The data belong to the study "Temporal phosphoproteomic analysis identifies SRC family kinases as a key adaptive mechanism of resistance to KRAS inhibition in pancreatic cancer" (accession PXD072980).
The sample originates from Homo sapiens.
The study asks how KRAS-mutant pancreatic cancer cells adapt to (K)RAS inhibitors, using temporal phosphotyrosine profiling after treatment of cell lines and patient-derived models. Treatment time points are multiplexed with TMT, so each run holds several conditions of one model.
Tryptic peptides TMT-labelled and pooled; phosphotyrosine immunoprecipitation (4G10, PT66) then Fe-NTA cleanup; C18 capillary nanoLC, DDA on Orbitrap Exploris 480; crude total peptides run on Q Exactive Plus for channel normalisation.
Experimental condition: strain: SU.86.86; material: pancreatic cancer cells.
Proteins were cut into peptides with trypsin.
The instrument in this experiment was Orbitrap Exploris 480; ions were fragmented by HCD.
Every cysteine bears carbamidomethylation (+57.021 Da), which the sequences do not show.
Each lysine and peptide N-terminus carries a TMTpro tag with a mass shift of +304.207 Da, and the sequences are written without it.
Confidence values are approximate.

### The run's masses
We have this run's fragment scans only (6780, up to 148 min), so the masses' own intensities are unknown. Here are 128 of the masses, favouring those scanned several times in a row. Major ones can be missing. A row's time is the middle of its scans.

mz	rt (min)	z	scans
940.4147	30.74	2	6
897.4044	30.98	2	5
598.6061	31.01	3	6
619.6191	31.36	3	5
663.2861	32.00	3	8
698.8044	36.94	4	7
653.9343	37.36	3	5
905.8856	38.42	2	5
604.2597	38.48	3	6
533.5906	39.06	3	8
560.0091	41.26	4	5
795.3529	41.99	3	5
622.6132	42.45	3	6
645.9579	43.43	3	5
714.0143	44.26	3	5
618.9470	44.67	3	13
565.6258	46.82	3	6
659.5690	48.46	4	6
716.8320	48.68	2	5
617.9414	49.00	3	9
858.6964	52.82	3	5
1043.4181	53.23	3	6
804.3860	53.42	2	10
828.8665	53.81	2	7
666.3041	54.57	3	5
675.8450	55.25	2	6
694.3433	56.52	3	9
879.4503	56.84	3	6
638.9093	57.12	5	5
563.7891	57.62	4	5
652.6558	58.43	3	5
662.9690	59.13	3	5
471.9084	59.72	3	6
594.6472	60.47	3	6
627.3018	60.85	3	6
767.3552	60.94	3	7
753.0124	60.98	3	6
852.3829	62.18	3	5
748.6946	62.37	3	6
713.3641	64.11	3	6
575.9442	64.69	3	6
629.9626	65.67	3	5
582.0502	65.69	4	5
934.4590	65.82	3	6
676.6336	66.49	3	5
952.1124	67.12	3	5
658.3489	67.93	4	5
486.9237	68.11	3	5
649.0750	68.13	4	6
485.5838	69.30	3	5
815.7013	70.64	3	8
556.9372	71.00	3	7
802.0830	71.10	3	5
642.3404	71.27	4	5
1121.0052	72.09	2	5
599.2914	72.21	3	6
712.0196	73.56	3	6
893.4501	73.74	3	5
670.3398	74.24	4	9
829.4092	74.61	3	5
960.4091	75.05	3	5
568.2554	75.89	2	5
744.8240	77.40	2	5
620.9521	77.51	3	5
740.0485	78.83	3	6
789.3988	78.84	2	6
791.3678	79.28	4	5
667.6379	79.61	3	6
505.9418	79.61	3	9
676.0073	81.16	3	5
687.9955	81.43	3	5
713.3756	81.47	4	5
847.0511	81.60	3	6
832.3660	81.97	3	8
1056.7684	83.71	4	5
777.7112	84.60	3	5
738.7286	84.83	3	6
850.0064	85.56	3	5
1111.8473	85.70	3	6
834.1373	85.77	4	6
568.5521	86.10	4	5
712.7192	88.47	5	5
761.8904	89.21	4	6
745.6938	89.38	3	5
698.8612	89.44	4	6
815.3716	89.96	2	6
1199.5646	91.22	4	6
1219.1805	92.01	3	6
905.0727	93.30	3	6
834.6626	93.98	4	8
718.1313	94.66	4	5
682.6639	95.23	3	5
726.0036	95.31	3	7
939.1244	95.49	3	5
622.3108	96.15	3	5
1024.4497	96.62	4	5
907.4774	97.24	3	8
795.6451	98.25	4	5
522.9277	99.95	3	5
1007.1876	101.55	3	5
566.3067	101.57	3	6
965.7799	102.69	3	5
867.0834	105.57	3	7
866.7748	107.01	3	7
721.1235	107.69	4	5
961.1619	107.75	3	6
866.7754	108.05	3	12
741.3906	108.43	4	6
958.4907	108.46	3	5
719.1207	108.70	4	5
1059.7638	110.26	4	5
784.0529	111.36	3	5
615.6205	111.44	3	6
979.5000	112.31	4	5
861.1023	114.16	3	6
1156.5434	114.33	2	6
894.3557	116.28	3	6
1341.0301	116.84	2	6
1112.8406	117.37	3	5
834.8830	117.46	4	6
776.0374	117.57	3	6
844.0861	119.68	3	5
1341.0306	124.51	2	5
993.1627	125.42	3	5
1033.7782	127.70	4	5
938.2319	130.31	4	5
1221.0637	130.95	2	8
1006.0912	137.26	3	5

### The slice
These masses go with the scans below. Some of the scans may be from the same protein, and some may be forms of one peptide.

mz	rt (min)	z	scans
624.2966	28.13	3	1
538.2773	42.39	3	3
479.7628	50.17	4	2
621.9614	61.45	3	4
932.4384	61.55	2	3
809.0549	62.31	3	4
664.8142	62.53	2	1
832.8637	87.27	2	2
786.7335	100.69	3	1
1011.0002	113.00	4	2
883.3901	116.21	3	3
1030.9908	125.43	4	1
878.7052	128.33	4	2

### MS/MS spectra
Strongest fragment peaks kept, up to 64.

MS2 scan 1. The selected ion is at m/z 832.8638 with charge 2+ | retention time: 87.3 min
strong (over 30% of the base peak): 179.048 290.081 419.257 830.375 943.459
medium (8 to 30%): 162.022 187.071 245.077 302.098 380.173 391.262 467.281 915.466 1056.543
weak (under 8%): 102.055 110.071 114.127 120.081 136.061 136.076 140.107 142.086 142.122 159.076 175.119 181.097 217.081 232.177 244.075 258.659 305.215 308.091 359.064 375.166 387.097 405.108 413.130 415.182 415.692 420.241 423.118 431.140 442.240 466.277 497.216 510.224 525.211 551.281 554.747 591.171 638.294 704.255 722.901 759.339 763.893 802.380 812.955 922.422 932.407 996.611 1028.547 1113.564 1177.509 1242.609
Identified fragments:
mz,ion
179.048,y1 +C
308.091,y2 +E
423.118,y3 +D
419.257,b1 +N
759.339,b3 +PY(ph)
830.375,b4 +A
943.459,b5 +L
1056.543,b6 +L
1113.564,b7 +G
1242.609,b8 +E
290.081,y2-H2O
405.108,y3-H2O
591.171,y5-H2O
704.255,y6-H2O
391.262,a1
802.380,a4
915.466,a5
1028.547,a6
159.076,internal GE-CO
187.071,internal GE
217.081,internal ED-CO
245.077,internal ED
302.098,internal GED
415.182,internal LGED
431.140,internal GEDE
525.211,internal PY(ph)AL
638.294,internal PY(ph)ALL
102.055,immonium E
136.076,immonium Y
305.215,whole tag
Matches:
1. NPY(ph)ALLGEDEC	confident, 99%
Protein: Guanine nucleotide-binding protein-like 1 (GNL1, P36915)

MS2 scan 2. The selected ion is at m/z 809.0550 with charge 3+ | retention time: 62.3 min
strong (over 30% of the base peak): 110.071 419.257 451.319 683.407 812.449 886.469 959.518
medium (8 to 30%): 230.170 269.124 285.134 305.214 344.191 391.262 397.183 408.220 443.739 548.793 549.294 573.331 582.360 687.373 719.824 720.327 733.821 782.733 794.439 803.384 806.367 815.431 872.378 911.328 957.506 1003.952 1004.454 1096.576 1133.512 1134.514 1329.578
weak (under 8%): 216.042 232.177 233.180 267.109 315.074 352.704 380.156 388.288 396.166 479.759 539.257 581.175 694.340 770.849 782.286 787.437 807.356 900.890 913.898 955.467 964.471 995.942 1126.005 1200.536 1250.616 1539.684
Identified fragments:
mz,ion
451.319,y1 +K
582.360,y2 +M
683.407,y3 +T
812.449,y4 +E
959.518,y5 +F
1096.576,y6 +H
548.793,y6^2
1539.684,y9 +AY(ph)E
1003.952,y14^2
419.257,b1 +N
573.331,b3 +PG
687.373,b4 +N
815.431,b5 +Q
886.469,b6 +A
957.506,b7 +A
1200.536,b8 +Y(ph)
1329.578,b9 +E
733.821,b10^2 +H
807.356,b11^2 +F
794.439,y4-H2O
391.262,a1
787.437,a5
803.384,precursor-NH3^3
267.109,internal EH
269.124,internal PGN
285.134,internal HF
315.074,internal AY(ph)
397.183,internal PGNQ
539.257,internal PGNQAA
581.175,internal AY(ph)EH
110.071,immonium H
216.042,immonium Y(ph)
305.214,whole tag
549.294,y6^2+i
Matches:
1. NPGNQAAY(ph)EHFETMK	confident, 99%
Protein: Vinculin (VCL, P18206)

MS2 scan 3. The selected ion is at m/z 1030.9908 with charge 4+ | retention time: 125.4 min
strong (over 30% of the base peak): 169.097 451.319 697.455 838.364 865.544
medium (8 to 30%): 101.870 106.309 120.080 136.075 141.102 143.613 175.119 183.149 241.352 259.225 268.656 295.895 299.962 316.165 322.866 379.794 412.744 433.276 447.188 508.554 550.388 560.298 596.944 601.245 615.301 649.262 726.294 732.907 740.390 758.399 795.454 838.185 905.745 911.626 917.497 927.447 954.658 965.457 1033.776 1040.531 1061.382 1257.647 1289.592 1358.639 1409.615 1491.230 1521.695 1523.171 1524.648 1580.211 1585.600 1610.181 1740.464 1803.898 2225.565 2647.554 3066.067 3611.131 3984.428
Identified fragments:
mz,ion
451.319,y1 +K
550.388,y2 +V
697.455,y3 +F
865.544,y5 +PA
433.276,y5^2
560.298,b3-H3PO4
758.399,b5-H3PO4
838.364,b5-H2O
1358.639,b11-H3PO4
1521.695,b12-H3PO4
1409.615,b24-H3PO4^2
1523.171,b26-H3PO4^2
316.165,internal PAF
601.245,internal PSTDAE
120.080,immonium F
136.075,immonium Y
Matches:
1. DAS(ph)PTPSTDAEYPANGSGADRIY(ph)DLNIPAFVK	likely, 75%
2. DAS(ph)PTPSTDAEYPANGS(ph)GADRIYDLNIPAFVK	unlikely, 10%
The peaks do not settle the modification site.
Protein: Cytoplasmic protein NCK2 (NCK2, O43639)

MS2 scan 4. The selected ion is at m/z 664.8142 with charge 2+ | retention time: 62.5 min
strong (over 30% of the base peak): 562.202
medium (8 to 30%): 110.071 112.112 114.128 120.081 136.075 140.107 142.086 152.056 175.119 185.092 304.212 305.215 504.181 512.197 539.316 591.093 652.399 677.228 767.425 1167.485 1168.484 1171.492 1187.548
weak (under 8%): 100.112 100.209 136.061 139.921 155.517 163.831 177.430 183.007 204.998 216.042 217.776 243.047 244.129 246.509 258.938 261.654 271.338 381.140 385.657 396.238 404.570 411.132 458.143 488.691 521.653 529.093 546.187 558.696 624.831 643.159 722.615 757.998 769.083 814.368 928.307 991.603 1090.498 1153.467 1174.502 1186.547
Identified fragments:
mz,ion
175.119,y1 +R
562.202,y4 +SGY(ph)
677.228,y5 +D
539.316,b2 +SF
652.399,b3 +L
767.425,b4 +D
458.143,y3-NH3
120.081,immonium F
136.075,immonium Y
216.042,immonium Y(ph)
305.215,whole tag
Matches:
1. SFLDSGY(ph)R	confident, 98%
Protein: Vinculin (VCL, P18206)

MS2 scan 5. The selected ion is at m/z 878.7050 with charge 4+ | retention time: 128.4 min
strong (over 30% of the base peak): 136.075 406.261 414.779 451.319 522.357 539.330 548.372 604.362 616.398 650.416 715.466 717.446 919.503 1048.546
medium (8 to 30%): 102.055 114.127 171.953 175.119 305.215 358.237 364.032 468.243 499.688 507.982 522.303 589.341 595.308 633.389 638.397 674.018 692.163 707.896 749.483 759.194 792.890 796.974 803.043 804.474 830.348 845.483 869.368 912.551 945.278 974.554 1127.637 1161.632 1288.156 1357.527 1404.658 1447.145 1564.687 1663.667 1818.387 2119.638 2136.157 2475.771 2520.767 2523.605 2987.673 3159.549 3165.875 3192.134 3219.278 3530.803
Identified fragments:
mz,ion
451.319,y1 +K
522.357,y2 +A
650.416,y3 +Q
749.483,y4 +V
1127.637,y8
974.554,y16^2
604.362,b3 +EGI
717.446,b4 +L
804.474,b5 +S
919.503,b6 +D
1048.546,b7 +E
1161.632,b8 +I
1404.658,b9 +Y(ph)
1564.687,b10 +C
633.389,y3-NH3
406.261,a1
595.308,internal PPETAV
102.055,immonium E
136.075,immonium Y
305.215,whole tag
Matches:
1. EGILSDEIY(ph)CPPETAVLLGSYAVQAK	confident, 98%
Protein: Ezrin (EZR, P15311)

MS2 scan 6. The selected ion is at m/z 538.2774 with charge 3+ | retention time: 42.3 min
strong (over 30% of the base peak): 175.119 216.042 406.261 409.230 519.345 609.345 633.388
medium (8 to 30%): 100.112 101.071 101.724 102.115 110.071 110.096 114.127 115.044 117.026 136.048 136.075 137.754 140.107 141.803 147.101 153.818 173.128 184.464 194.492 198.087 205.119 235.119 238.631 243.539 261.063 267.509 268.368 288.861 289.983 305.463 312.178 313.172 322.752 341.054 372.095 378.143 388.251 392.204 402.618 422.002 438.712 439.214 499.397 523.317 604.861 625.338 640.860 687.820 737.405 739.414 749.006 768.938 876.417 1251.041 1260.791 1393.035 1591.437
Identified fragments:
mz,ion
175.119,y1 +R
312.178,y2 +H
409.230,y3 +P
205.119,y3^2
609.345,y5 +SL
737.405,y6 +Q
406.261,b1 +T
519.345,b2 +L
633.388,b3 +N
876.417,b4 +Y(ph)
392.204,y3-NH3
235.119,internal PH
372.095,internal Y(ph)Q
101.071,immonium Q
110.071,immonium H
136.075,immonium Y
216.042,immonium Y(ph)
Matches:
1. TLNY(ph)QSLPHR	confident, 99%
Protein: Ubiquitin carboxyl-terminal hydrolase 54 (USP54, Q70EL1)

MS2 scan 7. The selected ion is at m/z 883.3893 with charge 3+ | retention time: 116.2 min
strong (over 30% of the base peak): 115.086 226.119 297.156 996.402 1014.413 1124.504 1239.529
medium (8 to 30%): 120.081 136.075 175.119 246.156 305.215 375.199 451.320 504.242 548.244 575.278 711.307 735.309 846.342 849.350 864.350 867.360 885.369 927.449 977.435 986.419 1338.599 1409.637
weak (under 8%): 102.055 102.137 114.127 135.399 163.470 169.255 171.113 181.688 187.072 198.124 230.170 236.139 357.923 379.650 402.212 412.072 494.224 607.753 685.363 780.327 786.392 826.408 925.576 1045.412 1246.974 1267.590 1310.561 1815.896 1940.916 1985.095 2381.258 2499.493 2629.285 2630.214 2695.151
Identified fragments:
mz,ion
175.119,y1 +R
246.156,y2 +A
375.199,y3 +E
504.242,y4 +E
575.278,y5 +A
735.309,y6 +C
864.350,y7 +E
977.435,y8 +L
1124.504,y9 +F
1338.599,y11 +VD
548.244,b1 +Y(ph)
711.307,b2 +Y
885.369,b4 +SS
1014.413,b5 +E
1239.529,b7 +PQ
1310.561,b8 +A
1409.637,b9 +V
846.342,y7-H2O
780.327,b3-H2O
867.360,b4-H2O
996.402,b5-H2O
986.419,a5
171.113,internal AV
198.124,internal PQ-CO
226.119,internal PQ
297.156,internal PQA
102.055,immonium E
120.081,immonium F
136.075,immonium Y
305.215,whole tag
Matches:
1. Y(ph)YSSEPQAVDFLECAEEAR	likely, 80%
2. YY(ph)SSEPQAVDFLECAEEAR	unlikely, 20%
The peaks do not settle the modification site.
Protein: Plasminogen activator inhibitor 2 (SERPINB2, P05120)

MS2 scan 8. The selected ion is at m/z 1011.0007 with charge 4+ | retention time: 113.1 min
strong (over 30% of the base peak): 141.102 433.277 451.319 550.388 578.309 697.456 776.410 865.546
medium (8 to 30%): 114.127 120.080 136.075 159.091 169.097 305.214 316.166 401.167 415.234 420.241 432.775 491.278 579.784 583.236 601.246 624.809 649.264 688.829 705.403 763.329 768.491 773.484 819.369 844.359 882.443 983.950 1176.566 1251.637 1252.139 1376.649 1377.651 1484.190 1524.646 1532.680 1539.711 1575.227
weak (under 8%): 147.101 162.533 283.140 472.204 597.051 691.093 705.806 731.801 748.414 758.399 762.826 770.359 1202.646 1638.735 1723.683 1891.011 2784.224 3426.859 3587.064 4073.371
Identified fragments:
mz,ion
451.319,y1 +K
550.388,y2 +V
697.456,y3 +F
768.491,y4 +A
865.546,y5 +P
433.277,y5^2
1251.637,y20^2
420.241,b1 +D
491.278,b2 +A
578.309,b3 +S
776.410,b5 +PT
1176.566,b9
1376.649,b11 +AE
1539.711,b12 +Y
1202.646,y20-H3PO4^2
758.399,b5-H2O
748.414,a5
141.102,internal PA-CO
169.097,internal PA
283.140,internal PAN
316.166,internal PAF
401.167,internal PSTD
415.234,internal PAFV
472.204,internal PSTDA
601.246,internal PSTDAE
120.080,immonium F
136.075,immonium Y
305.214,whole tag
1252.139,y20^2+i
1377.651,b11+i
Matches:
1. DASPTPSTDAEYPANGS(ph)GADRIYDLNIPAFVK	possible, 45%
2. DASPTPSTDAEYPANGSGADRIY(ph)DLNIPAFVK	possible, 45%
The peaks do not settle the modification site.
Protein: Cytoplasmic protein NCK2 (NCK2, O43639)

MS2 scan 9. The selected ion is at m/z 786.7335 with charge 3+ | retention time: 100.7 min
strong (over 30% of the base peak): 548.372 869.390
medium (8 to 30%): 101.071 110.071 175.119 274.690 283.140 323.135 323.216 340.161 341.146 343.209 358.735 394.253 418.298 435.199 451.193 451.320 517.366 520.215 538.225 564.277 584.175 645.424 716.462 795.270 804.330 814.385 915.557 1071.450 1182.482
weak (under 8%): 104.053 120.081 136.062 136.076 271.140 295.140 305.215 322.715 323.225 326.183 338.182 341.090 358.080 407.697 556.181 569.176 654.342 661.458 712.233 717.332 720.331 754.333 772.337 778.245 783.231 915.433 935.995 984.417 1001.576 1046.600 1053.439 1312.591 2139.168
Identified fragments:
mz,ion
175.119,y1 +R
343.209,y3 +PA
772.337,y6 +Y(ph)SV
869.390,y7 +P
435.199,y7^2
984.417,y8 +D
1071.450,y9 +S
1312.591,y11 +LQ
418.298,b1 +L
517.366,b2 +V
645.424,b3 +Q
716.462,b4 +A
915.557,b6 +AQ
1046.600,b7 +M
326.183,y3-NH3
754.333,y6-H2O
1053.439,y9-H2O
1182.482,y10-NH3
271.140,internal QAA
101.071,immonium Q
104.053,immonium M
136.076,immonium Y
305.215,whole tag
Matches:
1. LVQAAQMLQSDPY(ph)SVPAR	confident, 99%
Protein: Vinculin (VCL, P18206)

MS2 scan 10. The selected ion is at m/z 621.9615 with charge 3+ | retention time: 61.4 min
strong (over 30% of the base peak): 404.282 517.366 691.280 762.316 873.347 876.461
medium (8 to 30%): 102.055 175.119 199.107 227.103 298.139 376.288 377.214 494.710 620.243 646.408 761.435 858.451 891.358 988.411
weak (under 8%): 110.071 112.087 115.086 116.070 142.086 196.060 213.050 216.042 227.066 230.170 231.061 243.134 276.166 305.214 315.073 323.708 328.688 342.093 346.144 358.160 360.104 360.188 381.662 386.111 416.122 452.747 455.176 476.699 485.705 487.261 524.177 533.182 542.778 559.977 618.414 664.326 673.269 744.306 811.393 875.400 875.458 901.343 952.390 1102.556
Identified fragments:
mz,ion
175.119,y1 +R
276.166,y2 +T
377.214,y3 +T
620.243,y4 +Y(ph)
691.280,y5 +A
346.144,y5^2
762.316,y6 +A
381.662,y6^2
891.358,y7 +E
988.411,y8 +P
494.710,y8^2
404.282,b1 +V
517.366,b2 +L
646.408,b3 +E
761.435,b4 +D
876.461,b5 +D
1102.556,b7 +PE
360.188,y3-NH3
673.269,y5-H2O
744.306,y6-H2O
873.347,y7-H2O
485.705,y8-H2O^2
858.451,b5-H2O
376.288,a1
618.414,a3
199.107,internal PE-CO
227.103,internal PE
231.061,internal DD
243.134,internal LE
298.139,internal PEA
315.073,internal AY(ph)
342.093,internal EDD-H2O
358.160,internal LED
360.104,internal EDD
386.111,internal AAY(ph)
416.122,internal AY(ph)T
102.055,immonium E
112.087,immonium R-NH3
216.042,immonium Y(ph)
305.214,whole tag
Matches:
1. VLEDDPEAAY(ph)TTR	confident, 99%
Protein: Ephrin type-A receptor 3 (EPHA3, P29320) (or a close relative)

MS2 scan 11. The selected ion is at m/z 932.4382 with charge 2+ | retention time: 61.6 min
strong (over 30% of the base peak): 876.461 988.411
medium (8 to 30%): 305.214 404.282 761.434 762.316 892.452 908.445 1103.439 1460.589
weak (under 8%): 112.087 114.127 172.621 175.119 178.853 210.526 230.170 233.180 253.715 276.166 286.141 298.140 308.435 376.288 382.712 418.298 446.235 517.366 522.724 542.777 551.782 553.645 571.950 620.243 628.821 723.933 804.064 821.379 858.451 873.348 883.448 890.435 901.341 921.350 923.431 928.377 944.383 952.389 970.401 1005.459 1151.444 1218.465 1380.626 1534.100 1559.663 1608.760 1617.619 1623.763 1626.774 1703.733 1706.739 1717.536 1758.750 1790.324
The same neutral mass as scan 10, in a different charge state and at about the same time. Recurring here: that scan's b2, b4, b5, y1, y2, y4, y6 and y8.
Identified fragments:
mz,ion
175.119,y1 +R
276.166,y2 +T
620.243,y4 +Y(ph)T
762.316,y6 +AA
988.411,y8 +PE
1103.439,y9 +D
1218.465,y10 +D
1460.589,y12 +LE
404.282,b1 +V
517.366,b2 +L
761.434,b4 +ED
876.461,b5 +D
873.348,y7-H2O
970.401,y8-H2O
858.451,b5-H2O
376.288,a1
883.448,precursor-H3PO4^2
923.431,precursor-H2O^2
298.140,internal PEA
112.087,immonium R-NH3
305.214,whole tag
Matches:
1. VLEDDPEAAY(ph)TTR	confident, 98%
Protein: Ephrin type-A receptor 3 (EPHA3, P29320) (or a close relative)

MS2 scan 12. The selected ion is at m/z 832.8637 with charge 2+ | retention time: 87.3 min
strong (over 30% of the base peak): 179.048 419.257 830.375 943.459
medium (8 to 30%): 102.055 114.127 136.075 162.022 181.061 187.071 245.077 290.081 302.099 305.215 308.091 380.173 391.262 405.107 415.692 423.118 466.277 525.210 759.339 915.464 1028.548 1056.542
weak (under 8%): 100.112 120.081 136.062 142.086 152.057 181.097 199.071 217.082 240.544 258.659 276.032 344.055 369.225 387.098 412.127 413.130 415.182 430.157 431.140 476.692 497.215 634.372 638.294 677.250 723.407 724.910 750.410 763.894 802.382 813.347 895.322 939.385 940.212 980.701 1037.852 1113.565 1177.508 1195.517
The same precursor as scan 1 and at about the same time. The peaks in common include scan 1's b3, b4, b5, b6, b7, y1, y2 and y3.
Identified fragments:
mz,ion
179.048,y1 +C
308.091,y2 +E
423.118,y3 +D
419.257,b1 +N
759.339,b3 +PY(ph)
830.375,b4 +A
943.459,b5 +L
1056.542,b6 +L
1113.565,b7 +G
290.081,y2-H2O
405.107,y3-H2O
813.347,b4-NH3
391.262,a1
802.382,a4
915.464,a5
1028.548,a6
187.071,internal GE
217.082,internal ED-CO
245.077,internal ED
302.099,internal GED
412.127,internal PY(ph)A
415.182,internal LGED
431.140,internal GEDE
525.210,internal PY(ph)AL
638.294,internal PY(ph)ALL
102.055,immonium E
136.075,immonium Y
305.215,whole tag
Matches:
1. NPY(ph)ALLGEDEC	confident, 99%
Protein: Guanine nucleotide-binding protein-like 1 (GNL1, P36915)

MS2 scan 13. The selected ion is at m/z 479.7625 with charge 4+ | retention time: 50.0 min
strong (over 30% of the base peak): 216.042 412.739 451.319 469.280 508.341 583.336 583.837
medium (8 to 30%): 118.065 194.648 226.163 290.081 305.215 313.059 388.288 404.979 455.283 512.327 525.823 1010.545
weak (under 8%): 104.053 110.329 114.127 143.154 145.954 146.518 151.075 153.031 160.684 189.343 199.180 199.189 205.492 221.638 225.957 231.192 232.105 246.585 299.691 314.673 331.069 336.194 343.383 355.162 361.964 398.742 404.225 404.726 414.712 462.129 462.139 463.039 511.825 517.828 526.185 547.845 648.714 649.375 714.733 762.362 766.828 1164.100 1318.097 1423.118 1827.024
Identified fragments:
mz,ion
451.319,y1 +K
226.163,y1^2
508.341,y2 +G
221.638,b1^2 +H
299.691,b2^2 +R
412.739,b4^2 +PE
469.280,b5^2 +L
525.823,b6^2 +I
583.336,b7^2 +D
404.225,b4-NH3^2
216.042,immonium Y(ph)
305.215,whole tag
583.837,b7^2+i
Matches:
1. HRPELIDY(ph)GK	confident, 99%
Protein: Alpha-actinin-1 (ACTN1, P12814)

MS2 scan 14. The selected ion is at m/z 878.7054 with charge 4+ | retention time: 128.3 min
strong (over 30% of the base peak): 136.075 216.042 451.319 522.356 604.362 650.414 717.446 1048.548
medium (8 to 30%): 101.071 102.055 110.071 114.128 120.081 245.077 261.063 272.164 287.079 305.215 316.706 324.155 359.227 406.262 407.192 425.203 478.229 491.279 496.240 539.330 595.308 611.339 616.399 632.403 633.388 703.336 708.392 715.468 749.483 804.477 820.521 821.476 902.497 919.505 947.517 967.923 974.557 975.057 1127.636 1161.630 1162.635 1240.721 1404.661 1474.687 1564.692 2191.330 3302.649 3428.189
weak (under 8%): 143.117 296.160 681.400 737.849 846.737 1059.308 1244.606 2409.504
Same precursor as scan 5 and at about the same time. The peaks in common include that scan's b9, b10, y1, y2, y3, y4, y8 and y16^2.
Identified fragments:
mz,ion
451.319,y1 +K
522.356,y2 +A
650.414,y3 +Q
749.483,y4 +V
820.521,y5 +A
1127.636,y8 +GSY
1240.721,y9 +L
974.557,y16^2
491.279,b2 +EG
604.362,b3 +I
717.446,b4 +L
804.477,b5 +S
919.505,b6 +D
1048.548,b7 +E
1161.630,b8 +I
1404.661,b9 +Y(ph)
1564.692,b10 +C
632.403,y3-H2O
633.388,y3-NH3
406.262,a1
245.077,internal DE
324.155,internal PPE
425.203,internal PPET
496.240,internal PPETA
595.308,internal PPETAV
611.339,internal PETAVL
101.071,immonium Q
102.055,immonium E
136.075,immonium Y
216.042,immonium Y(ph)
305.215,whole tag
975.057,y16^2+i
1162.635,b8+i
Matches:
1. EGILSDEIY(ph)CPPETAVLLGSYAVQAK	confident, 99%
Protein: Ezrin (EZR, P15311)

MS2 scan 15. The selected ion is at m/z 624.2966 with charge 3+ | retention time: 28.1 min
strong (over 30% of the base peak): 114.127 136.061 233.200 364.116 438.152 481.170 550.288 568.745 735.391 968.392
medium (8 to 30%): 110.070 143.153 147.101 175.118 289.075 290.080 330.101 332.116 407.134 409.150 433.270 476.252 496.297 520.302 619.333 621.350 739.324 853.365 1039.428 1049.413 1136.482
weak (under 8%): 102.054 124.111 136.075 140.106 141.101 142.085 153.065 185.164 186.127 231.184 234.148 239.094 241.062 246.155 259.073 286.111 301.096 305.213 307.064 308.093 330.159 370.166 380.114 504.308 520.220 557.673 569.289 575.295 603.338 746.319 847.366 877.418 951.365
Identified fragments:
mz,ion
175.118,y1 +R
246.155,y2 +A
496.297,y4 +HL
739.324,y5 +Y(ph)
370.166,y5^2
853.365,y6 +N
968.392,y7 +D
1039.428,y8 +A
520.220,y8^2
1136.482,y9 +P
568.745,y9^2
433.270,b1 +Q
520.302,b2 +S
621.350,b3 +T
735.391,b4 +N
951.365,y7-NH3
603.338,b3-H2O
110.070,immonium H
136.075,immonium Y
305.213,whole tag
Matches:
1. QSTNPADNY(ph)HLAR	confident, 99%
Protein: Transcription initiation factor TFIID subunit 8 (TAF8, Q7Z7C8)

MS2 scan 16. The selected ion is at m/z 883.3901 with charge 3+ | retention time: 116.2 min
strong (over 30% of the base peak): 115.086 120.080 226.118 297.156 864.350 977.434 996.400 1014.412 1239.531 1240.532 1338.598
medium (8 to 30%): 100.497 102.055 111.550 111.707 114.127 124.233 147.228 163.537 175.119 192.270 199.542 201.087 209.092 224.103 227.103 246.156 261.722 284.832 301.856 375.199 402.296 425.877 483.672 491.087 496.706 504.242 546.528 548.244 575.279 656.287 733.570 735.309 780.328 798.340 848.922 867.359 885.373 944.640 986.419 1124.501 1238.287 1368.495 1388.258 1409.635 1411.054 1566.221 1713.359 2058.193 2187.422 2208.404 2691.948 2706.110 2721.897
Identified fragments:
mz,ion
175.119,y1 +R
246.156,y2 +A
375.199,y3 +E
504.242,y4 +E
575.279,y5 +A
735.309,y6 +C
864.350,y7 +E
977.434,y8 +L
1124.501,y9 +F
1338.598,y11 +VD
548.244,b1 +Y(ph)
798.340,b3 +YS
885.373,b4 +S
1014.412,b5 +E
1239.531,b7 +PQ
1409.635,b9 +AV
780.328,b3-H2O
867.359,b4-H2O
996.400,b5-H2O
986.419,a5
201.087,internal AE
209.092,internal EP-H2O
226.118,internal PQ
227.103,internal EP
297.156,internal PQA
102.055,immonium E
120.080,immonium F
1240.532,b7+i
Matches:
1. Y(ph)YSSEPQAVDFLECAEEAR	likely, 80%
2. YY(ph)SSEPQAVDFLECAEEAR	unlikely, 15%
The peaks do not settle the modification site.
Protein: Plasminogen activator inhibitor 2 (SERPINB2, P05120)

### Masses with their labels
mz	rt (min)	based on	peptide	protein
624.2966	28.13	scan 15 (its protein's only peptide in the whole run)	QSTNPADNY(ph)HLAR	TAF8 (rests on one peptide)
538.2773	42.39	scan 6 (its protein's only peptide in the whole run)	TLNY(ph)QSLPHR	USP54 (rests on one peptide)
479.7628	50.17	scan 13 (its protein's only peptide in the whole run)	HRPELIDY(ph)GK	ACTN1 (rests on one peptide)
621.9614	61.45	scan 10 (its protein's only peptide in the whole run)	VLEDDPEAAY(ph)TTR	EPHA3 (or a close relative) (rests on one peptide)
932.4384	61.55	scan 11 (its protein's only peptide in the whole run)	VLEDDPEAAY(ph)TTR	EPHA3 (or a close relative) (rests on one peptide)
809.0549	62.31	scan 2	NPGNQAAY(ph)EHFETMK	VCL
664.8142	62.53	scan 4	SFLDSGY(ph)R	VCL
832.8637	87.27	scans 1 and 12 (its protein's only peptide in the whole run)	NPY(ph)ALLGEDEC	GNL1 (rests on one peptide)
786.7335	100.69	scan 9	LVQAAQMLQSDPY(ph)SVPAR	VCL
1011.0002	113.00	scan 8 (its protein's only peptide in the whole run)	DASPTPSTDAEYPANGS(ph)GADRIYDLNIPAFVK (site uncertain)	NCK2 (rests on one peptide)
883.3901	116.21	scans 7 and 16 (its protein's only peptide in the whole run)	Y(ph)YSSEPQAVDFLECAEEAR (site uncertain)	SERPINB2 (rests on one peptide)
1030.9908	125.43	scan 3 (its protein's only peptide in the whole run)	DAS(ph)PTPSTDAEYPANGSGADRIY(ph)DLNIPAFVK (site uncertain)	NCK2 (rests on one peptide)
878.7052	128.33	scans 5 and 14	EGILSDEIY(ph)CPPETAVLLGSYAVQAK	EZR

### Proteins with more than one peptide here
- Scans 2, 4 and 9: 3 peptides of Vinculin (VCL, P18206). These scans cover residues 88-105, 685-699 and 816-823 of its 1134 residues.